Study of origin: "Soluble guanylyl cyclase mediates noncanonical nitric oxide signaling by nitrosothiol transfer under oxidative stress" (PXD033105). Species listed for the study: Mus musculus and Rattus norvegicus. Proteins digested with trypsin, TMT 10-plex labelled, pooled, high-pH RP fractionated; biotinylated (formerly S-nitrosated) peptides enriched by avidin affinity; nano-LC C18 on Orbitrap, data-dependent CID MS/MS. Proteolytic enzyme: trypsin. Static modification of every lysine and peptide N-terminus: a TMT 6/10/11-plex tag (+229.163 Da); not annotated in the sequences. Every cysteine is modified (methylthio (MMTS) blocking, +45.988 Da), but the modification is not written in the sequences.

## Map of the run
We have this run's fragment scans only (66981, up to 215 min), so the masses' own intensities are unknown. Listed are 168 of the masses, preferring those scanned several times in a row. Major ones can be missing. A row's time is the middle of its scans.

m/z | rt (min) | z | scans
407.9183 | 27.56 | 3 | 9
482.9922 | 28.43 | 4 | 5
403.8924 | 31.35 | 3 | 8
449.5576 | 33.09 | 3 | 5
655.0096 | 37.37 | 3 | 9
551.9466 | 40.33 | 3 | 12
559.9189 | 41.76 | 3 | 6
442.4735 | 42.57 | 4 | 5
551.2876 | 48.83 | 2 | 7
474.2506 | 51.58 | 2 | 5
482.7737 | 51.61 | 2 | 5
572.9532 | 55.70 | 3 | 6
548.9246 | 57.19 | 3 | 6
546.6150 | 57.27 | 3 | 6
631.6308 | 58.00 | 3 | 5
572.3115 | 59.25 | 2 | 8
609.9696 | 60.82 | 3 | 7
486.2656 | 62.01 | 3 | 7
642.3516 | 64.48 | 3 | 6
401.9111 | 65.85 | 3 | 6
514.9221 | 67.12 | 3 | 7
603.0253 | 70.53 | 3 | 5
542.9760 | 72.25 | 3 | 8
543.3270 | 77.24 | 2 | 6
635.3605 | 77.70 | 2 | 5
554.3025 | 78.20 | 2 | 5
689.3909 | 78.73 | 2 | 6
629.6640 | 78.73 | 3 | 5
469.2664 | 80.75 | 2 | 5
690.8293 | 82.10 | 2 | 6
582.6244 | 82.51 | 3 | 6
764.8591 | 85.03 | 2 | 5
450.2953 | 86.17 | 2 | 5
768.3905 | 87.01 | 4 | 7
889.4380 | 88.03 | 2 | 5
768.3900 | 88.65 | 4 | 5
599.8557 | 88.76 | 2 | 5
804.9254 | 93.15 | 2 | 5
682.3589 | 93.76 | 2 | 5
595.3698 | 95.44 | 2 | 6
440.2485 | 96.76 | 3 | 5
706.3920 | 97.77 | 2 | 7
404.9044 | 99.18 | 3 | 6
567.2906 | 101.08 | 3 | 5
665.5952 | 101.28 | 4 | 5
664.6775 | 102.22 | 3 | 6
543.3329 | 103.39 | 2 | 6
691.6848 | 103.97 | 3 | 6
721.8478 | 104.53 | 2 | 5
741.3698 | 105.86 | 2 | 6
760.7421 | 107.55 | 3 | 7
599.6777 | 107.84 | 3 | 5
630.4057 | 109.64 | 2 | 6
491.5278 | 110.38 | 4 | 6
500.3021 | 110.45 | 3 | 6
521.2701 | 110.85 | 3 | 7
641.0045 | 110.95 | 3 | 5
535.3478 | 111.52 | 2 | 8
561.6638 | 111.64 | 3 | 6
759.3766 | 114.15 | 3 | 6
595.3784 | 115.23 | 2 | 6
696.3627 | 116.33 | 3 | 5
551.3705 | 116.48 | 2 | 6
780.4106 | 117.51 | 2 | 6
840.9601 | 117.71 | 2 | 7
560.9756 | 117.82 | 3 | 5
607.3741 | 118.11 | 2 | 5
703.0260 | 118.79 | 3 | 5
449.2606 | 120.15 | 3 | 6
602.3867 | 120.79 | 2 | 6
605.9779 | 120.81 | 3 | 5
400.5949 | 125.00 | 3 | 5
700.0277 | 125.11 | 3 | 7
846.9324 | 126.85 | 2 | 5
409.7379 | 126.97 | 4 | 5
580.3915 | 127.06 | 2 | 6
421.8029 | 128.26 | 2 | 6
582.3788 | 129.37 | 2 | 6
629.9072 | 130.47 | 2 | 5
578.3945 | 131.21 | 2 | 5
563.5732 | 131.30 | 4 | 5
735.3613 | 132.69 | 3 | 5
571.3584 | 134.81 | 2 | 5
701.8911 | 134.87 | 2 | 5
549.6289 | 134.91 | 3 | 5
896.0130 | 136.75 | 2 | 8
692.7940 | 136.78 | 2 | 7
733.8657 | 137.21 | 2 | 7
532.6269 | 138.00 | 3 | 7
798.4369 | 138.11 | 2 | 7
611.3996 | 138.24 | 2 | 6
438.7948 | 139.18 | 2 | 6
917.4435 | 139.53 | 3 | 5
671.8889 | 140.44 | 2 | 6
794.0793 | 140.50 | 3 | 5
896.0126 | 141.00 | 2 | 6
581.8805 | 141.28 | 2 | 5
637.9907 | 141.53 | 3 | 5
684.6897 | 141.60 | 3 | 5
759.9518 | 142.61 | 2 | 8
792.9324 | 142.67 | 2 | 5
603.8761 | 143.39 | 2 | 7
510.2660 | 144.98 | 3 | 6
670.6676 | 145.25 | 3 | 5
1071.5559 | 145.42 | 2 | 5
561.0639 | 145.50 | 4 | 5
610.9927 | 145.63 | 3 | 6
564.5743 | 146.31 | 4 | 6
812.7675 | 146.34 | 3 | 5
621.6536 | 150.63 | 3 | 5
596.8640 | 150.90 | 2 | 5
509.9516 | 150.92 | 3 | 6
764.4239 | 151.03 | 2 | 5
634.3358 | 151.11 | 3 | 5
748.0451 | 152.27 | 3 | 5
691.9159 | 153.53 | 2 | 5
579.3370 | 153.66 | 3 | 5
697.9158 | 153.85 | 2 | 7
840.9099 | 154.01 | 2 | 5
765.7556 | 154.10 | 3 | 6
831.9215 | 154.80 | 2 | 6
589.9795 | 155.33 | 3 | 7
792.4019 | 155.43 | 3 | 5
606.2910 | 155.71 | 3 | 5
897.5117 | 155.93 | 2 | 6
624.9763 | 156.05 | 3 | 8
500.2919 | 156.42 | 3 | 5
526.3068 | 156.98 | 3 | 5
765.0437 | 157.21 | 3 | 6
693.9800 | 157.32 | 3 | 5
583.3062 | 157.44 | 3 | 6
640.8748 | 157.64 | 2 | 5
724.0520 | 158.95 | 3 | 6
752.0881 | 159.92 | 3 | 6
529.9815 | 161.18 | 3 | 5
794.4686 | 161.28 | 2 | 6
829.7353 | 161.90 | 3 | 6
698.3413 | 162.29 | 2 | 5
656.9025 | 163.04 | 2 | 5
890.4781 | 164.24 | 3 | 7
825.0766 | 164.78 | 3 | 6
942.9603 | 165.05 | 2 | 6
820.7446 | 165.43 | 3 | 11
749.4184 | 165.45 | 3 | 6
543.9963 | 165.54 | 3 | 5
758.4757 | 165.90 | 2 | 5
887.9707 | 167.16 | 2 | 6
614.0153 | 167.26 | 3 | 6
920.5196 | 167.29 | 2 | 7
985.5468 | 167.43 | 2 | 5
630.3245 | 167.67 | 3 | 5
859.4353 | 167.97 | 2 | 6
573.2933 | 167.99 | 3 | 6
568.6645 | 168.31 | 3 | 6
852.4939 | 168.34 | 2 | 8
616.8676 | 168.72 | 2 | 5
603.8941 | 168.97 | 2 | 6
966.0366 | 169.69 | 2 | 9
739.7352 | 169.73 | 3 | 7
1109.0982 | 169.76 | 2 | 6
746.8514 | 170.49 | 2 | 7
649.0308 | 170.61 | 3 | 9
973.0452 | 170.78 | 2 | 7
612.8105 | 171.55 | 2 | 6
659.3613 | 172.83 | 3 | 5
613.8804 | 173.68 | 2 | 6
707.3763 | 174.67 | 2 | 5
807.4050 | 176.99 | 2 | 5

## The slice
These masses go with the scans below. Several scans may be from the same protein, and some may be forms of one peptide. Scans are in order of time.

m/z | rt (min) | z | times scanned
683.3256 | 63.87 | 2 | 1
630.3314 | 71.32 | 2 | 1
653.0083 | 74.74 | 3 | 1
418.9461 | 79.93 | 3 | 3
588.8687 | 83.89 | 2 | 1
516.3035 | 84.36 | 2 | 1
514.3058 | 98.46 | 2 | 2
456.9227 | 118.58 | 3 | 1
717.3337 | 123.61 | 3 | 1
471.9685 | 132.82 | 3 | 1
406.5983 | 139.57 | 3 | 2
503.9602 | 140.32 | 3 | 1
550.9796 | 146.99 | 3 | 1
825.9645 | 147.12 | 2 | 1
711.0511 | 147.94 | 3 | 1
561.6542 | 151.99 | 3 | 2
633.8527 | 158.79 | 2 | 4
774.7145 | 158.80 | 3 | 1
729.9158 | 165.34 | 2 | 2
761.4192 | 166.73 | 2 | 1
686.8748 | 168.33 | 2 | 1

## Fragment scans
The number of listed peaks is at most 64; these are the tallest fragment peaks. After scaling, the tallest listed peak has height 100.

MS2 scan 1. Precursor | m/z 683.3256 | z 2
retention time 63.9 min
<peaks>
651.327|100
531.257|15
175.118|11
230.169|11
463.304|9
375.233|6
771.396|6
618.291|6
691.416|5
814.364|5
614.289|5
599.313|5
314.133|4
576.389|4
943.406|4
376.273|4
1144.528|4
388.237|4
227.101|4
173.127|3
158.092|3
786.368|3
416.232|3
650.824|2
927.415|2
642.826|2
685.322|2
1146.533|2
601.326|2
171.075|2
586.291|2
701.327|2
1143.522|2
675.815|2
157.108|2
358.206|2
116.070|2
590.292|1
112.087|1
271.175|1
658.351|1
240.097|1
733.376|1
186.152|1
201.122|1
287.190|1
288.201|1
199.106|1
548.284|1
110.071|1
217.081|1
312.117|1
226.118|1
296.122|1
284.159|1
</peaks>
ID: GEDSM[+15.9949]PESLR, probability 99%
Ions assigned: y1 (175.118), y2 (288.201), y3 (375.233), y5 (601.326), b1 (287.190), b2 (416.232), b3 (531.257), b4 (618.291), y1-H2O (157.108), y1-NH3 (158.092), y2-NH3 (271.175), y3-NH3 (358.206), y7-CH4SO (771.396), b5-CH4SO (701.327), a2 (388.237), a4 (590.292), p-CH4SO++ (651.327), int(PES-H2O) (296.122), int(PES) (314.133), Imm-R-NH3 (112.087), tag ion (230.169)

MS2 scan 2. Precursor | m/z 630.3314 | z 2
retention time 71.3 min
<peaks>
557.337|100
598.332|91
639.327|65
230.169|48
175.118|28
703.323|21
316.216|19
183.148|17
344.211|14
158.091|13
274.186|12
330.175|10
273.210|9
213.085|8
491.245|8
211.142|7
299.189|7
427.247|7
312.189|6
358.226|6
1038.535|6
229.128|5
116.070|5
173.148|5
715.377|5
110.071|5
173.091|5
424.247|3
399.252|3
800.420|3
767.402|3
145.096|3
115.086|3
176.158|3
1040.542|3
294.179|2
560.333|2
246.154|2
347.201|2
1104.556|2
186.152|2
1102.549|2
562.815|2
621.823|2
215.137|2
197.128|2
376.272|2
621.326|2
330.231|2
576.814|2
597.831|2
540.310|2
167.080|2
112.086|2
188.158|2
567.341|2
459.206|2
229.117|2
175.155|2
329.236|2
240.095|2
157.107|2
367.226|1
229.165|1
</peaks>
ID: NM[+15.9949]PDPITAR, probability 99%
Ions assigned: y1 (175.118), y2 (246.154), y3 (347.201), y5 (557.337), b1 (344.211), b2 (491.245), b4 (703.323), y1-H2O (157.107), y1-NH3 (158.091), y2-NH3 (229.128), y3-NH3 (330.175), y5-NH3 (540.310), b2-CH4SO (427.247), b4-CH4SO (639.327), a1 (316.216), p-CH4SO++ (598.332), p-H2O++ (621.326), p-NH3++ (621.823), int(PIT-H2O) (294.179), int(PIT) (312.189), Imm-R-NH3 (112.086), tag ion (230.169)

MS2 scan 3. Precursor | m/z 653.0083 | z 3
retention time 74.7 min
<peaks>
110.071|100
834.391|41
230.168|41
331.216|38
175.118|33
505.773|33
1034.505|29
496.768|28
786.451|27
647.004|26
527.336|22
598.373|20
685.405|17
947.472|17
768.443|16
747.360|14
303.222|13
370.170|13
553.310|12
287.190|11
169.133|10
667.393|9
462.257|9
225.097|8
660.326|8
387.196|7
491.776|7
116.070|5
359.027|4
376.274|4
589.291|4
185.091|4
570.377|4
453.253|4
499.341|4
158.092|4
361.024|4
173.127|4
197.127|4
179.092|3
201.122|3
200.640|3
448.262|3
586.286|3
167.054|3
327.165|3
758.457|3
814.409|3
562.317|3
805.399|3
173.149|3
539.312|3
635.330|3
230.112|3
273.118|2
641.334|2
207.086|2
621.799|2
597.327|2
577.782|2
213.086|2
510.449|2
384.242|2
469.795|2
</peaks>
ID: TPVASTHSISSATTPDR, probability 99%
Ions assigned: y1 (175.118), y3 (387.196), y5 (589.291), y6 (660.326), y7 (747.360), y8 (834.391), y9 (947.472), y10 (1034.505), y11++ (586.286), b1 (331.216), b3 (527.336), b4 (598.373), b5 (685.405), b6 (786.451), b7++ (462.257), b8++ (505.773), b9++ (562.317), y1-NH3 (158.092), y2-NH3 (273.118), y3-NH3 (370.170), b5-H2O (667.393), b6-H2O (768.443), b7-H2O++ (453.253), b8-H2O++ (496.768), b9-H2O++ (553.310), a1 (303.222), a3 (499.341), a4 (570.377), a6 (758.457), p-H2O+++ (647.004), int(PV-CO) (169.133), int(SI-CO) (173.127), int(PD-CO) (185.091), int(PV) (197.127), int(SI) (201.122), int(HS-H2O) (207.086), int(PD) (213.086), int(HS) (225.097), Imm-H (110.071), tag ion (230.168)

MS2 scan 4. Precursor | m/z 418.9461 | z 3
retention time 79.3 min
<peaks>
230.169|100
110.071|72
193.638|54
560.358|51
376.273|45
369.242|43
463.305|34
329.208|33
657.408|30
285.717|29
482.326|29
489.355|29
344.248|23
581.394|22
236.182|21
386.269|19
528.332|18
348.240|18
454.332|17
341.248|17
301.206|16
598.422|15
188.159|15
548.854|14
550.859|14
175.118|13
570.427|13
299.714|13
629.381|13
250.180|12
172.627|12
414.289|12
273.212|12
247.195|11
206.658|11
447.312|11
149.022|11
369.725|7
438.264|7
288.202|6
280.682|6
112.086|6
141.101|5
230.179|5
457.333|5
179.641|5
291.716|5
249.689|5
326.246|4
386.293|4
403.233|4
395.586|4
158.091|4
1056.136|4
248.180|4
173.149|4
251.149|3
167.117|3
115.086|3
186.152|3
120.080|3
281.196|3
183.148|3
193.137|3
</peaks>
ID: RLVPPSK, probability 99%
Ions assigned: y1 (376.273), y2 (463.305), y3 (560.358), y3++ (280.682), y4 (657.408), y4++ (329.208), b1 (386.269), b1++ (193.638), b2++ (250.180), b3 (598.422), b3++ (299.714), b4++ (348.240), b2-NH3 (482.326), b3-NH3 (581.394), a3 (570.427), Imm-R-NH3 (112.086), tag ion (230.169)

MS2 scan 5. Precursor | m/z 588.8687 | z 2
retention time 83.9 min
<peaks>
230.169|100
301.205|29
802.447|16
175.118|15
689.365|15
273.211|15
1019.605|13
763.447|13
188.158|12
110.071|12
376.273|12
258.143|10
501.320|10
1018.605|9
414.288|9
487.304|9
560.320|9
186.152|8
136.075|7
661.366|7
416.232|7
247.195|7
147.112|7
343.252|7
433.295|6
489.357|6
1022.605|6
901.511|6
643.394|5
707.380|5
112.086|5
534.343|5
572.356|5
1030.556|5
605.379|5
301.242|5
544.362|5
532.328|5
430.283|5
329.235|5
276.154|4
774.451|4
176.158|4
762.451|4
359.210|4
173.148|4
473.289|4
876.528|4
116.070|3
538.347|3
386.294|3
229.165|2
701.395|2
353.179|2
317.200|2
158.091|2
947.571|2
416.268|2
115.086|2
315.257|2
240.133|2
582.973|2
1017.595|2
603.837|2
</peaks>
ID: AISAATGK, probability 99%
Ions assigned: y1 (376.273), y2 (433.295), y3 (534.343), y4 (605.379), y6 (763.447), y7 (876.528), b1 (301.205), b2 (414.288), b3 (501.320), b4 (572.356), b5 (643.394), y2-NH3 (416.268), a1 (273.211), a2 (386.294), a4 (544.362), tag ion (230.169)

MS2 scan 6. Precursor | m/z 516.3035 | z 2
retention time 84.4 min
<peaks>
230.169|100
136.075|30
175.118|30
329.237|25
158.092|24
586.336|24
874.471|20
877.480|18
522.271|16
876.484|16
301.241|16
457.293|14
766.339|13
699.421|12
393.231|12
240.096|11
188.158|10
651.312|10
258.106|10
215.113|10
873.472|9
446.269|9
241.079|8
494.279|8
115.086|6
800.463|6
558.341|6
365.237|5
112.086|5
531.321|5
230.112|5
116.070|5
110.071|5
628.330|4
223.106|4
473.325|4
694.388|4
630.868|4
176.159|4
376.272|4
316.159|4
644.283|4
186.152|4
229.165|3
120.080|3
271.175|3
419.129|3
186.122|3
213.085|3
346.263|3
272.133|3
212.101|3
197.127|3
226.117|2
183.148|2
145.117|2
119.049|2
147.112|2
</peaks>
ID: VQELTGR, probability 75%
Ions assigned: y1 (175.118), y4 (446.269), b1 (329.237), b2 (457.293), b3 (586.336), b4 (699.421), b5 (800.463), y1-NH3 (158.092), y2-NH3 (215.113), y3-NH3 (316.159), a1 (301.241), a3 (558.341), Imm-R-NH3 (112.086), tag ion (230.169)

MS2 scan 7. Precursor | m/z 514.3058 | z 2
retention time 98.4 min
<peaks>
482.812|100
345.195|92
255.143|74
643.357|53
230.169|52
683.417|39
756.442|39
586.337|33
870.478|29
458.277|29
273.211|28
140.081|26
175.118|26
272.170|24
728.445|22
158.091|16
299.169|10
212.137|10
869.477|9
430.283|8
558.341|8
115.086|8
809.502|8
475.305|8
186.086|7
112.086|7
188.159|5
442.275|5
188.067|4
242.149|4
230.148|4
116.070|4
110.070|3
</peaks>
ID: DIQGLPR, probability 99%
Ions assigned: y1 (175.118), y2 (272.170), y4 (442.275), y6 (683.417), b1 (345.195), b2 (458.277), b3 (586.337), b4 (643.357), b5 (756.442), y1-NH3 (158.091), y2-NH3 (255.143), a2 (430.283), a3 (558.341), a5 (728.445), int(QG) (186.086), int(IQ) (242.149), int(IQG) (299.169), Imm-R-NH3 (112.086), tag ion (230.169)

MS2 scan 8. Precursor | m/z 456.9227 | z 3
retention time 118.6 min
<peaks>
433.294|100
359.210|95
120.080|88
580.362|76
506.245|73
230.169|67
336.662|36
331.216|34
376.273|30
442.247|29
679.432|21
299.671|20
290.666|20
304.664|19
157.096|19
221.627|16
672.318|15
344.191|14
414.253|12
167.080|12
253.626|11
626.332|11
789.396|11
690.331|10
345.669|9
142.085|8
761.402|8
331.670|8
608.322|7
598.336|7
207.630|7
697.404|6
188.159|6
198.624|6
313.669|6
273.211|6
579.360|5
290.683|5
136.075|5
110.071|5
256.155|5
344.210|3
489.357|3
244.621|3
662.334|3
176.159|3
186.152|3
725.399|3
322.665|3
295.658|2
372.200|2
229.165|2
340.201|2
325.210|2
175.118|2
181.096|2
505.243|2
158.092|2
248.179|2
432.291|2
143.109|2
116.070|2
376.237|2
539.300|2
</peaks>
ID: EM[+15.9949]PSVFGK, probability 99%
Ions assigned: y1 (376.273), y2 (433.294), y3 (580.362), y3++ (290.683), y4 (679.432), b1 (359.210), b2 (506.245), b4 (690.331), b5 (789.396), b2-CH4SO (442.247), b3-CH4SO (539.300), b4-CH4SO (626.332), b4-H2O (672.318), b5-CH4SO (725.399), a1 (331.216), a4 (662.334), a5 (761.402), Imm-F (120.080), tag ion (230.169)

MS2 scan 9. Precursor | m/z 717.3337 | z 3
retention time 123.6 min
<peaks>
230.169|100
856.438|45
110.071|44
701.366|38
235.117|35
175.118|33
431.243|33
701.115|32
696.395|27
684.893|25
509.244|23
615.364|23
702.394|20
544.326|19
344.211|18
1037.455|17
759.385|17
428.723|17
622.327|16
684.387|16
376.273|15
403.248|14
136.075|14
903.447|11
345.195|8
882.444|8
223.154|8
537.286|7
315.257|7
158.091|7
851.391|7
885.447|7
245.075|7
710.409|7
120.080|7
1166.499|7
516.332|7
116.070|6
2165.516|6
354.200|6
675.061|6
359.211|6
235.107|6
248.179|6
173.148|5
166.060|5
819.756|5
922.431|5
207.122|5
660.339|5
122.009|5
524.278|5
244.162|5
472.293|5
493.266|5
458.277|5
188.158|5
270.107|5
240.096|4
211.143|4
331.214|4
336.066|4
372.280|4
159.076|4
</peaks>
ID: NSIASCADEQPHIGNYR, probability 99%
Ions assigned: y1 (175.118), y4 (509.244), y5 (622.327), y6 (759.385), y7 (856.438), y7++ (428.723), b1 (344.211), b2 (431.243), b3 (544.326), b4 (615.364), b5 (702.394), b6 (851.391), b7 (922.431), b8 (1037.455), b9 (1166.499), y1-NH3 (158.091), b5-H2O (684.387), a2 (403.248), a3 (516.332), int(AS) (159.076), int(PH-CO) (207.122), int(PH) (235.117), int(DE) (245.075), int(CAD) (336.066), Imm-H (110.071), Imm-Y (136.075), tag ion (230.169)

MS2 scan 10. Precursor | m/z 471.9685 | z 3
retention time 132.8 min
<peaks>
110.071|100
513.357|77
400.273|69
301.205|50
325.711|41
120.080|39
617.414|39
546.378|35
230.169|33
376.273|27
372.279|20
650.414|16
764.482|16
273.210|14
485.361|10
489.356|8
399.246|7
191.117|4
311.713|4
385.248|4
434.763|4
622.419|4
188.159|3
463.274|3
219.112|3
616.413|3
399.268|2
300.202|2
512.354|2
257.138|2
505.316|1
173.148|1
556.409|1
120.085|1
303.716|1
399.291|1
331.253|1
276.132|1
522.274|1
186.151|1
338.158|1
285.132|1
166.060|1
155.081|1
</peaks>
ID: AVIHFAGLK, probability 99%
Ions assigned: y1 (376.273), y2 (489.356), y3 (546.378), y4 (617.414), y5 (764.482), b1 (301.205), b2 (400.273), b3 (513.357), b4 (650.414), b4++ (325.711), b5++ (399.246), b6++ (434.763), b7++ (463.274), a1 (273.210), a2 (372.279), a3 (485.361), a4 (622.419), int(FA-CO) (191.117), int(FA) (219.112), int(HF-CO) (257.138), int(FAG) (276.132), int(HF) (285.132), Imm-H (110.071), Imm-F (120.080), tag ion (230.169)

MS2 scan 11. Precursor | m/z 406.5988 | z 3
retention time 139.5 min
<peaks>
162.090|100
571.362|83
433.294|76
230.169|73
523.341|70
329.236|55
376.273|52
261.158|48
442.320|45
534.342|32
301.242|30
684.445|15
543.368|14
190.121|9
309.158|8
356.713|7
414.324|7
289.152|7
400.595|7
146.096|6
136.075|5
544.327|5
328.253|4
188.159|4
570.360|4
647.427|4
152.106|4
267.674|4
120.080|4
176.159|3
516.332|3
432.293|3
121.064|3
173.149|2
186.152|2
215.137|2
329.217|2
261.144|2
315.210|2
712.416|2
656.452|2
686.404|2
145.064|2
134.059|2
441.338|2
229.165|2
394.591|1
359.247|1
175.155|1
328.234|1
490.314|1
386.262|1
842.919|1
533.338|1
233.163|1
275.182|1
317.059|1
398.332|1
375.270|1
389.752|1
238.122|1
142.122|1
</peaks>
ID: VLELTGK, probability 98%
Ions assigned: y1 (376.273), y2 (433.294), y3 (534.342), y3++ (267.674), y4 (647.427), b1 (329.236), b2 (442.320), b3 (571.362), b4 (684.445), y1-NH3 (359.247), y3-H2O (516.332), y4-H2O++ (315.210), a1 (301.242), a2 (414.324), a3 (543.368), a4 (656.452), p-H2O+++ (400.595), int(LT) (215.137), tag ion (230.169)

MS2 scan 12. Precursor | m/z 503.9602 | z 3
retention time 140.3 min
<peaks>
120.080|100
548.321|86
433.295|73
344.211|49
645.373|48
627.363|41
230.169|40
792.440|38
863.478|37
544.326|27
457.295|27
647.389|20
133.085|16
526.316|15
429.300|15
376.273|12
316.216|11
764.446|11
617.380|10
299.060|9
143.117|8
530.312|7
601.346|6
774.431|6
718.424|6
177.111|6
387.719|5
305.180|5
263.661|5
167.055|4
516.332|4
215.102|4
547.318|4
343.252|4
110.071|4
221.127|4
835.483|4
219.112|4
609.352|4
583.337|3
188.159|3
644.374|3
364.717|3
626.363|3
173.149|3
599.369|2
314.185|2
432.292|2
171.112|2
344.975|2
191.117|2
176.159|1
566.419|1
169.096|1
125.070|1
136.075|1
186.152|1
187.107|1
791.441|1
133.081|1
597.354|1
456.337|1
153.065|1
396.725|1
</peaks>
ID: NLSTFAVDGK, probability 99%
Ions assigned: y1 (376.273), y2 (433.295), y3 (548.321), y4 (647.389), y5 (718.424), b1 (344.211), b2 (457.295), b3 (544.326), b4 (645.373), b5 (792.440), b6 (863.478), y3-H2O (530.312), b3-H2O (526.316), b4-H2O (627.363), b5-H2O (774.431), a1 (316.216), a2 (429.300), a3 (516.332), a4 (617.380), a5 (764.446), a6 (835.483), int(AV-CO) (143.117), int(AV) (171.112), int(VD-CO) (187.107), int(FA-CO) (191.117), int(VD) (215.102), int(FA) (219.112), Imm-F (120.080), tag ion (230.169)

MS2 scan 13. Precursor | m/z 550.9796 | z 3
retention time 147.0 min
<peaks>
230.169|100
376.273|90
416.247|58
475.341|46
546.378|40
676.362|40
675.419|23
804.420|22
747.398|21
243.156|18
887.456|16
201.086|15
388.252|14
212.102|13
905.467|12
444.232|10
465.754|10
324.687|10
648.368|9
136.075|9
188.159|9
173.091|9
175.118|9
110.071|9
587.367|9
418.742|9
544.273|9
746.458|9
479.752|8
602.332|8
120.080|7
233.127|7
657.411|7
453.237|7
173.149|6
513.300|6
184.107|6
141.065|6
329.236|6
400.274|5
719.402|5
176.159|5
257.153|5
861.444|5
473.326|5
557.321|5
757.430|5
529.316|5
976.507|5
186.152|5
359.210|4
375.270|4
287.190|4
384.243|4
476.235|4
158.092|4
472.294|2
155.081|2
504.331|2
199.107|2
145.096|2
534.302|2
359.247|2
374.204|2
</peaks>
ID: WPYAGTAEAVK, probability 99%
Ions assigned: y1 (376.273), y2 (475.341), y3 (546.378), y4 (675.419), y5 (746.458), b1 (416.247), b2 (513.300), b3 (676.362), b4 (747.398), b5 (804.420), b6 (905.467), b7 (976.507), y1-NH3 (359.247), y4-H2O (657.411), b6-H2O (887.456), a1 (388.252), a3 (648.368), a4 (719.402), int(TA-CO) (145.096), int(TA-H2O) (155.081), int(TA) (173.091), int(AE) (201.086), Imm-Y (136.075), tag ion (230.169)

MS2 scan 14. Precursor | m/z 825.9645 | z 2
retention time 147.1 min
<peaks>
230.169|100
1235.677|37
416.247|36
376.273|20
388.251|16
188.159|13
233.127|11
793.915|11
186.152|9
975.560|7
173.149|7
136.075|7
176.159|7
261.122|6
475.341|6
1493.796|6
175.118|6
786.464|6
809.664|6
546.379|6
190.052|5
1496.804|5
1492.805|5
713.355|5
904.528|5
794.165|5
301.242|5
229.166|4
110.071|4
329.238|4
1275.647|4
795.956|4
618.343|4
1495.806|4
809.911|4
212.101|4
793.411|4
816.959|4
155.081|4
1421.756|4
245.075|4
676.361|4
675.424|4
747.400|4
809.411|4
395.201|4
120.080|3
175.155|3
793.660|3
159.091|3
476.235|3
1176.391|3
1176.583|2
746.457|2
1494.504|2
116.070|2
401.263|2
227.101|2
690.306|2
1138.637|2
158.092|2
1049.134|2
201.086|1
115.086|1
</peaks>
The same neutral mass as scan 13, in a different charge state and at about the same time. Shared peaks include scan 13's b1, b3, b4, y1, y2, y3, y4 and y5.
ID: WPYAGTAEAVK, probability 99%
Ions assigned: y1 (376.273), y2 (475.341), y3 (546.379), y4 (675.424), y5 (746.457), y7 (904.528), y8 (975.560), y10 (1235.677), y10++ (618.343), b1 (416.247), b3 (676.361), b4 (747.400), b9 (1176.583), b10 (1275.647), a1 (388.251), p-H2O++ (816.959), Imm-Y (136.075), Imm-W (159.091), tag ion (230.169)

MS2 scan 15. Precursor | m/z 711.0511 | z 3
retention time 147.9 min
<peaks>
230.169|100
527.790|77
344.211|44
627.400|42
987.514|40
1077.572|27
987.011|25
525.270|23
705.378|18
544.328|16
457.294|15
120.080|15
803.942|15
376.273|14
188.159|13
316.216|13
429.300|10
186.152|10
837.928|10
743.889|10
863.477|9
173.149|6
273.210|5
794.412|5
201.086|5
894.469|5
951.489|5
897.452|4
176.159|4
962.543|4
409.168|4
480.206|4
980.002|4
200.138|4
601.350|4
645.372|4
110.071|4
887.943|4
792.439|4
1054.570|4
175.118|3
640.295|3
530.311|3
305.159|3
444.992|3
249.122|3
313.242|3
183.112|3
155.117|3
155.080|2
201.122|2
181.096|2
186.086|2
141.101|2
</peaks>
Against scan 12, this peptide measures about 621.27 Da heavier. The peaks in common include scan 12's b1, b2, b3, b4, b5, b6 and y1. Shifted by that mass: scan 12's y2 to 1054.570 (y5 here).
ID: NLSTFAVDGKDCK, probability 99%
Ions assigned: y1 (376.273), y2 (525.270), y3 (640.295), y5 (1054.570), y5++ (527.790), y9++ (743.889), y10++ (794.412), y11++ (837.928), y12++ (894.469), b1 (344.211), b2 (457.294), b3 (544.328), b4 (645.372), b5 (792.439), b6 (863.477), b7 (962.543), b8 (1077.572), b11++ (803.942), a1 (316.216), a2 (429.300), p-NH3+++ (705.378), int(LS-H2O) (183.112), int(LS) (201.122), int(TF) (249.122), int(DGK) (530.311), Imm-F (120.080), tag ion (230.169)

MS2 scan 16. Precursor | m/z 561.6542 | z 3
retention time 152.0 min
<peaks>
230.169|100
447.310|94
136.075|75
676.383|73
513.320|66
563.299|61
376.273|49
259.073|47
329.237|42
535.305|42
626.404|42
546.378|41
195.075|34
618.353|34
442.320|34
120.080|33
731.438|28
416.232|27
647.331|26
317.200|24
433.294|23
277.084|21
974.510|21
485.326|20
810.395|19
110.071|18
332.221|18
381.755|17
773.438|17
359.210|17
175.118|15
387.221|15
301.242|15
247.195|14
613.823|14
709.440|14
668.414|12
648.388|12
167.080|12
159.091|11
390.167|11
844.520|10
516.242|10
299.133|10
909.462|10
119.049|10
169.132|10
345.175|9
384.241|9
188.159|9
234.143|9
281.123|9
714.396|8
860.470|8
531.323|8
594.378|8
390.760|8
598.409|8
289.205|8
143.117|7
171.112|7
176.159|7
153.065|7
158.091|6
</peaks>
ID: EGFIPSNYVAK, probability 99%
Ions assigned: y1 (376.273), y2 (447.310), y3 (546.378), y4 (709.440), b1 (359.210), b2 (416.232), b3 (563.299), b4 (676.383), b5 (773.438), b6 (860.470), b7 (974.510), a3 (535.305), a4 (648.388), int(PSN-H2O) (281.123), int(PSN) (299.133), Imm-F (120.080), Imm-Y (136.075), tag ion (230.169)

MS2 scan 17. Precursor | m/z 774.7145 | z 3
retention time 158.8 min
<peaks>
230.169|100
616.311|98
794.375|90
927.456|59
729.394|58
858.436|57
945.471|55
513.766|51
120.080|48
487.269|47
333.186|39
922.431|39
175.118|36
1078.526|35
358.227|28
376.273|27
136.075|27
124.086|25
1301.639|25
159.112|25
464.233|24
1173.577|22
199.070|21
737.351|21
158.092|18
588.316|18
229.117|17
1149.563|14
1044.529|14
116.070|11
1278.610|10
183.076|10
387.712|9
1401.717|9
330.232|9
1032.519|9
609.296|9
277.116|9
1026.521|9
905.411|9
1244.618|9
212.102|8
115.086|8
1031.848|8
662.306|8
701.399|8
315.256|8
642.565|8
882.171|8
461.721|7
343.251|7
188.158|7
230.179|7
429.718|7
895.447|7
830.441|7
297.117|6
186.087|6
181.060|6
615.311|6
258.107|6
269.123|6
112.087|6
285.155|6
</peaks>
ID: QEELESVEAGVQGGAFEGTR, probability 99%
Ions assigned: y1 (175.118), y3 (333.186), y5 (609.296), y7 (737.351), y8 (794.375), y9 (922.431), y9++ (461.721), y11 (1078.526), y12 (1149.563), y13 (1278.610), b1 (358.227), b2 (487.269), b3 (616.311), b4 (729.394), b5 (858.436), b6 (945.471), b7 (1044.529), b8 (1173.577), b9 (1244.618), b10 (1301.639), y1-NH3 (158.092), y9-NH3 (905.411), b6-H2O (927.456), b7-H2O (1026.521), a1 (330.232), a3 (588.316), a4 (701.399), a5 (830.441), int(QG) (186.087), int(VE) (229.117), int(EAG) (258.107), int(FE) (277.116), int(GVQ) (285.155), Imm-R-NH3 (112.087), Imm-F (120.080), tag ion (230.169)

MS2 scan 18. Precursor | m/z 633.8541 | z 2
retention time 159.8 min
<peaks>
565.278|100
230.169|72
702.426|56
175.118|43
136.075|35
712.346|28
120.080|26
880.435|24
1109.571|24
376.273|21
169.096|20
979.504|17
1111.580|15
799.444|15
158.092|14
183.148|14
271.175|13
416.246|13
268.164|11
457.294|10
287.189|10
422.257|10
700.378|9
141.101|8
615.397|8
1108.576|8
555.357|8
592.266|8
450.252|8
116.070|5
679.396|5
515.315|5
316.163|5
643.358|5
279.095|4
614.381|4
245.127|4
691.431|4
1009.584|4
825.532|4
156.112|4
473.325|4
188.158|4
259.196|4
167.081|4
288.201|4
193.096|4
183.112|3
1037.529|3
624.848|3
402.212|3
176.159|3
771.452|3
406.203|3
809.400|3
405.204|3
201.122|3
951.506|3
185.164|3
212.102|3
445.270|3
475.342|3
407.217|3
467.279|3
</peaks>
ID: GYDFPAVLR, probability 99%
Ions assigned: y1 (175.118), y2 (288.201), y5 (555.357), y6 (702.426), b1 (287.189), b2 (450.252), b3 (565.278), b4 (712.346), b5 (809.400), b6 (880.435), b7 (979.504), y1-NH3 (158.092), y2-NH3 (271.175), y7-H2O (799.444), a1 (259.196), a2 (422.257), a7 (951.506), p-H2O++ (624.848), int(PA-CO) (141.101), int(PA) (169.096), int(FP) (245.127), int(PAV) (268.164), int(YD) (279.095), int(FPA) (316.163), Imm-F (120.080), Imm-Y (136.075), tag ion (230.169)

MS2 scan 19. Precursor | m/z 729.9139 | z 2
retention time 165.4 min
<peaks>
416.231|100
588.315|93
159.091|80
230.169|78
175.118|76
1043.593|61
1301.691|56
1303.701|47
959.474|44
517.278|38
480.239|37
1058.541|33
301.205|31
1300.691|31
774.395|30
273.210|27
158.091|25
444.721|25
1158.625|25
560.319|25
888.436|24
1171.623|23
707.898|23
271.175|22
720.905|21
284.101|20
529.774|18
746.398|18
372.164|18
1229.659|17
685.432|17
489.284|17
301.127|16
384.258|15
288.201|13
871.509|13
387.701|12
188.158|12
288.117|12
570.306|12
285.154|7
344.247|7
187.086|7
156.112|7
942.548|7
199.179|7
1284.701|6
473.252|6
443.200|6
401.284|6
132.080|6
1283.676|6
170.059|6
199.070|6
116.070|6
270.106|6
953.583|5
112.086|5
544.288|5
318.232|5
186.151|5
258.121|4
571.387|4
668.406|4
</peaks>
ID: ADTAWNAVLLR, probability 99%
Ions assigned: y1 (175.118), y2 (288.201), y3 (401.284), y5 (571.387), y6 (685.432), y7 (871.509), y8 (942.548), y9 (1043.593), y10 (1158.625), b1 (301.205), b2 (416.231), b3 (517.278), b4 (588.315), b5 (774.395), b6 (888.436), b7 (959.474), b8 (1058.541), b9 (1171.623), b10 (1284.701), y1-NH3 (158.091), y2-NH3 (271.175), y3-NH3 (384.258), y6-NH3 (668.406), b4-H2O (570.306), a1 (273.210), a3 (489.284), a4 (560.319), a5 (746.398), p-H2O++ (720.905), int(AW) (258.121), int(DTA-H2O) (270.106), int(NAV) (285.154), int(DTA) (288.117), int(WN) (301.127), int(AWN) (372.164), int(AWNA) (443.200), Imm-R-NH3 (112.086), Imm-W (159.091), tag ion (230.169)

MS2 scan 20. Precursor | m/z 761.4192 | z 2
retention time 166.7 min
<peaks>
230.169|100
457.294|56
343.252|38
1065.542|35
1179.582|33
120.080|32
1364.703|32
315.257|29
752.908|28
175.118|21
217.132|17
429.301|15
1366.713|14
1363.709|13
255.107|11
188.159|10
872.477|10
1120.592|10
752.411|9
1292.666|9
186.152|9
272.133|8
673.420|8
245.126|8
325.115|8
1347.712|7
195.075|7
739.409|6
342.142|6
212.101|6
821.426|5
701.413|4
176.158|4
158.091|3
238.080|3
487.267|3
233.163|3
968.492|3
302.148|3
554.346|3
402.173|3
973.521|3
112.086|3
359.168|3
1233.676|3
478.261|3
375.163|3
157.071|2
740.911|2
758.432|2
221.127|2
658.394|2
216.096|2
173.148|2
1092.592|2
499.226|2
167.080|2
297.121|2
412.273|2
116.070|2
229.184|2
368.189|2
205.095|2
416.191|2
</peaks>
ID: LNPFGNTFLNR, probability 99%
Ions assigned: y1 (175.118), y7 (821.426), y8 (968.492), y9 (1065.542), y10 (1179.582), b1 (343.252), b2 (457.294), b3 (554.346), b4 (701.413), b5 (758.432), b6 (872.477), b7 (973.521), b8 (1120.592), b9 (1233.676), b10 (1347.712), y1-NH3 (158.091), y2-NH3 (272.133), a1 (315.257), a2 (429.301), a4 (673.420), a8 (1092.592), p-H2O++ (752.411), p-NH3++ (752.908), int(FG) (205.095), int(NP) (212.101), int(NT) (216.096), int(PF-CO) (217.132), int(PF) (245.126), int(PFG) (302.148), int(NPF) (359.168), int(NPFG) (416.191), Imm-R-NH3 (112.086), Imm-F (120.080), tag ion (230.169)

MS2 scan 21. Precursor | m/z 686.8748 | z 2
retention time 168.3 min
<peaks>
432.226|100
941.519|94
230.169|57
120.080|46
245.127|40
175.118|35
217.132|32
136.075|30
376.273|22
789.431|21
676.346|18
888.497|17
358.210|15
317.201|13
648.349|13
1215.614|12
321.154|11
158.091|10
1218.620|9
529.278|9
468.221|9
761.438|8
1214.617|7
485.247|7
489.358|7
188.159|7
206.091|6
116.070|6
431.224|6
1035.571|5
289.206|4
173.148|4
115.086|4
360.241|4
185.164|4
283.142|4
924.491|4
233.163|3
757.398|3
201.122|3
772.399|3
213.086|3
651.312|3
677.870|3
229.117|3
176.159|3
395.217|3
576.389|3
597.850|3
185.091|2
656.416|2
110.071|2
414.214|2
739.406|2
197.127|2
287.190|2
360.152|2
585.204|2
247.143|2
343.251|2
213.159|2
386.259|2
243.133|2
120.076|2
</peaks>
ID: SDPFLVFYR, probability 99%
Ions assigned: y1 (175.118), y3 (485.247), y7 (941.519), b1 (317.201), b2 (432.226), b3 (529.278), b4 (676.346), b5 (789.431), b6 (888.497), b7 (1035.571), y1-NH3 (158.091), y2-NH3 (321.154), y3-NH3 (468.221), y7-NH3 (924.491), b2-H2O (414.214), a1 (289.206), a4 (648.349), a5 (761.438), p-H2O++ (677.870), int(DP-CO) (185.091), int(LV-CO) (185.164), int(DP) (213.086), int(LV) (213.159), int(PF-CO) (217.132), int(PF) (245.127), int(VF) (247.143), int(PFL) (358.210), int(DPF) (360.152), Imm-F (120.080), Imm-Y (136.075), tag ion (230.169)

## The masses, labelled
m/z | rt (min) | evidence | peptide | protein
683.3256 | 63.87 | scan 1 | GEDSM[+15.9949]PESLR | Gale
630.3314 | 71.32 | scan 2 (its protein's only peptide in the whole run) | NM[+15.9949]PDPITAR | Rbbp9 (rests on one peptide)
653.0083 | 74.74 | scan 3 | TPVASTHSISSATTPDR | Mark3
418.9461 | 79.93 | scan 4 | RLVPPSK | Ehd2
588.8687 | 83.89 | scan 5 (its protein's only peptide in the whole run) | AISAATGK | Tbrg1 (rests on one peptide)
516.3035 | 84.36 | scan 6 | VQELTGR (uncertain) | Gale, if the peptide is right
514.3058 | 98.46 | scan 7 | DIQGLPR | Ehd2
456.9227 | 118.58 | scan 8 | EM[+15.9949]PSVFGK | Ehd2 (or a close relative)
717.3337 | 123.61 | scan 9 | NSIASCADEQPHIGNYR | Mark3
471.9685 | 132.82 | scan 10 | AVIHFAGLK | Gale
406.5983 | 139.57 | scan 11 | VLELTGK | ES1 protein homolog, mitochondrial (P56571) (or a close relative)
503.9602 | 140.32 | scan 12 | NLSTFAVDGK | ES1 protein homolog, mitochondrial (P56571) (or a close relative)
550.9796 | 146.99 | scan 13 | WPYAGTAEAVK | ES1 protein homolog, mitochondrial (P56571)
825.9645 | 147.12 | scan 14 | WPYAGTAEAVK | ES1 protein homolog, mitochondrial (P56571)
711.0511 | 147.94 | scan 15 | NLSTFAVDGKDCK | ES1 protein homolog, mitochondrial (P56571) (or a close relative)
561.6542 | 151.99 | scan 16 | EGFIPSNYVAK | Lyn
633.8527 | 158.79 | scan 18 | GYDFPAVLR | Ehd2
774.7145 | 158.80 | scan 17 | QEELESVEAGVQGGAFEGTR | Ehd2
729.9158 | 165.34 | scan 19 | ADTAWNAVLLR | Gale
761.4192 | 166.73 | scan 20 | LNPFGNTFLNR | Ehd2
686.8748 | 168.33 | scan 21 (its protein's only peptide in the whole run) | SDPFLVFYR | Cpne9 (or a close relative) (rests on one peptide)

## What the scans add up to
- Scans 1, 10 and 19: 3 peptides of UDP-glucose 4-epimerase (Gale, P18645, Rattus norvegicus). These scans cover residues 41-50, 84-92 and 173-183 of its 347 residues. Scan 6 may belong here too.
- Scans 3 and 9: 2 peptides of MAP/microtubule affinity-regulating kinase 3 (Mark3, Q8VHF0, Rattus norvegicus). These scans cover residues 41-57 and 589-605 of its 797 residues.
- Scans 4, 7, 8, 17, 18 and 20: 6 peptides of EH domain-containing protein 2 (Ehd2, Q4V8H8, Rattus norvegicus). These scans cover residues 125-135, 168-176, 281-287, 317-324, 399-418 and 529-535 of its 543 residues. 1 of the peptides could also come from a close relative.
- Scans 11, 12, 13, 14 and 15: 4 peptides of ES1 protein homolog, mitochondrial (P56571, Rattus norvegicus). These scans cover residues 140-152, 202-212 and 260-266 of its 266 residues. 3 of the peptides could also come from a close relative.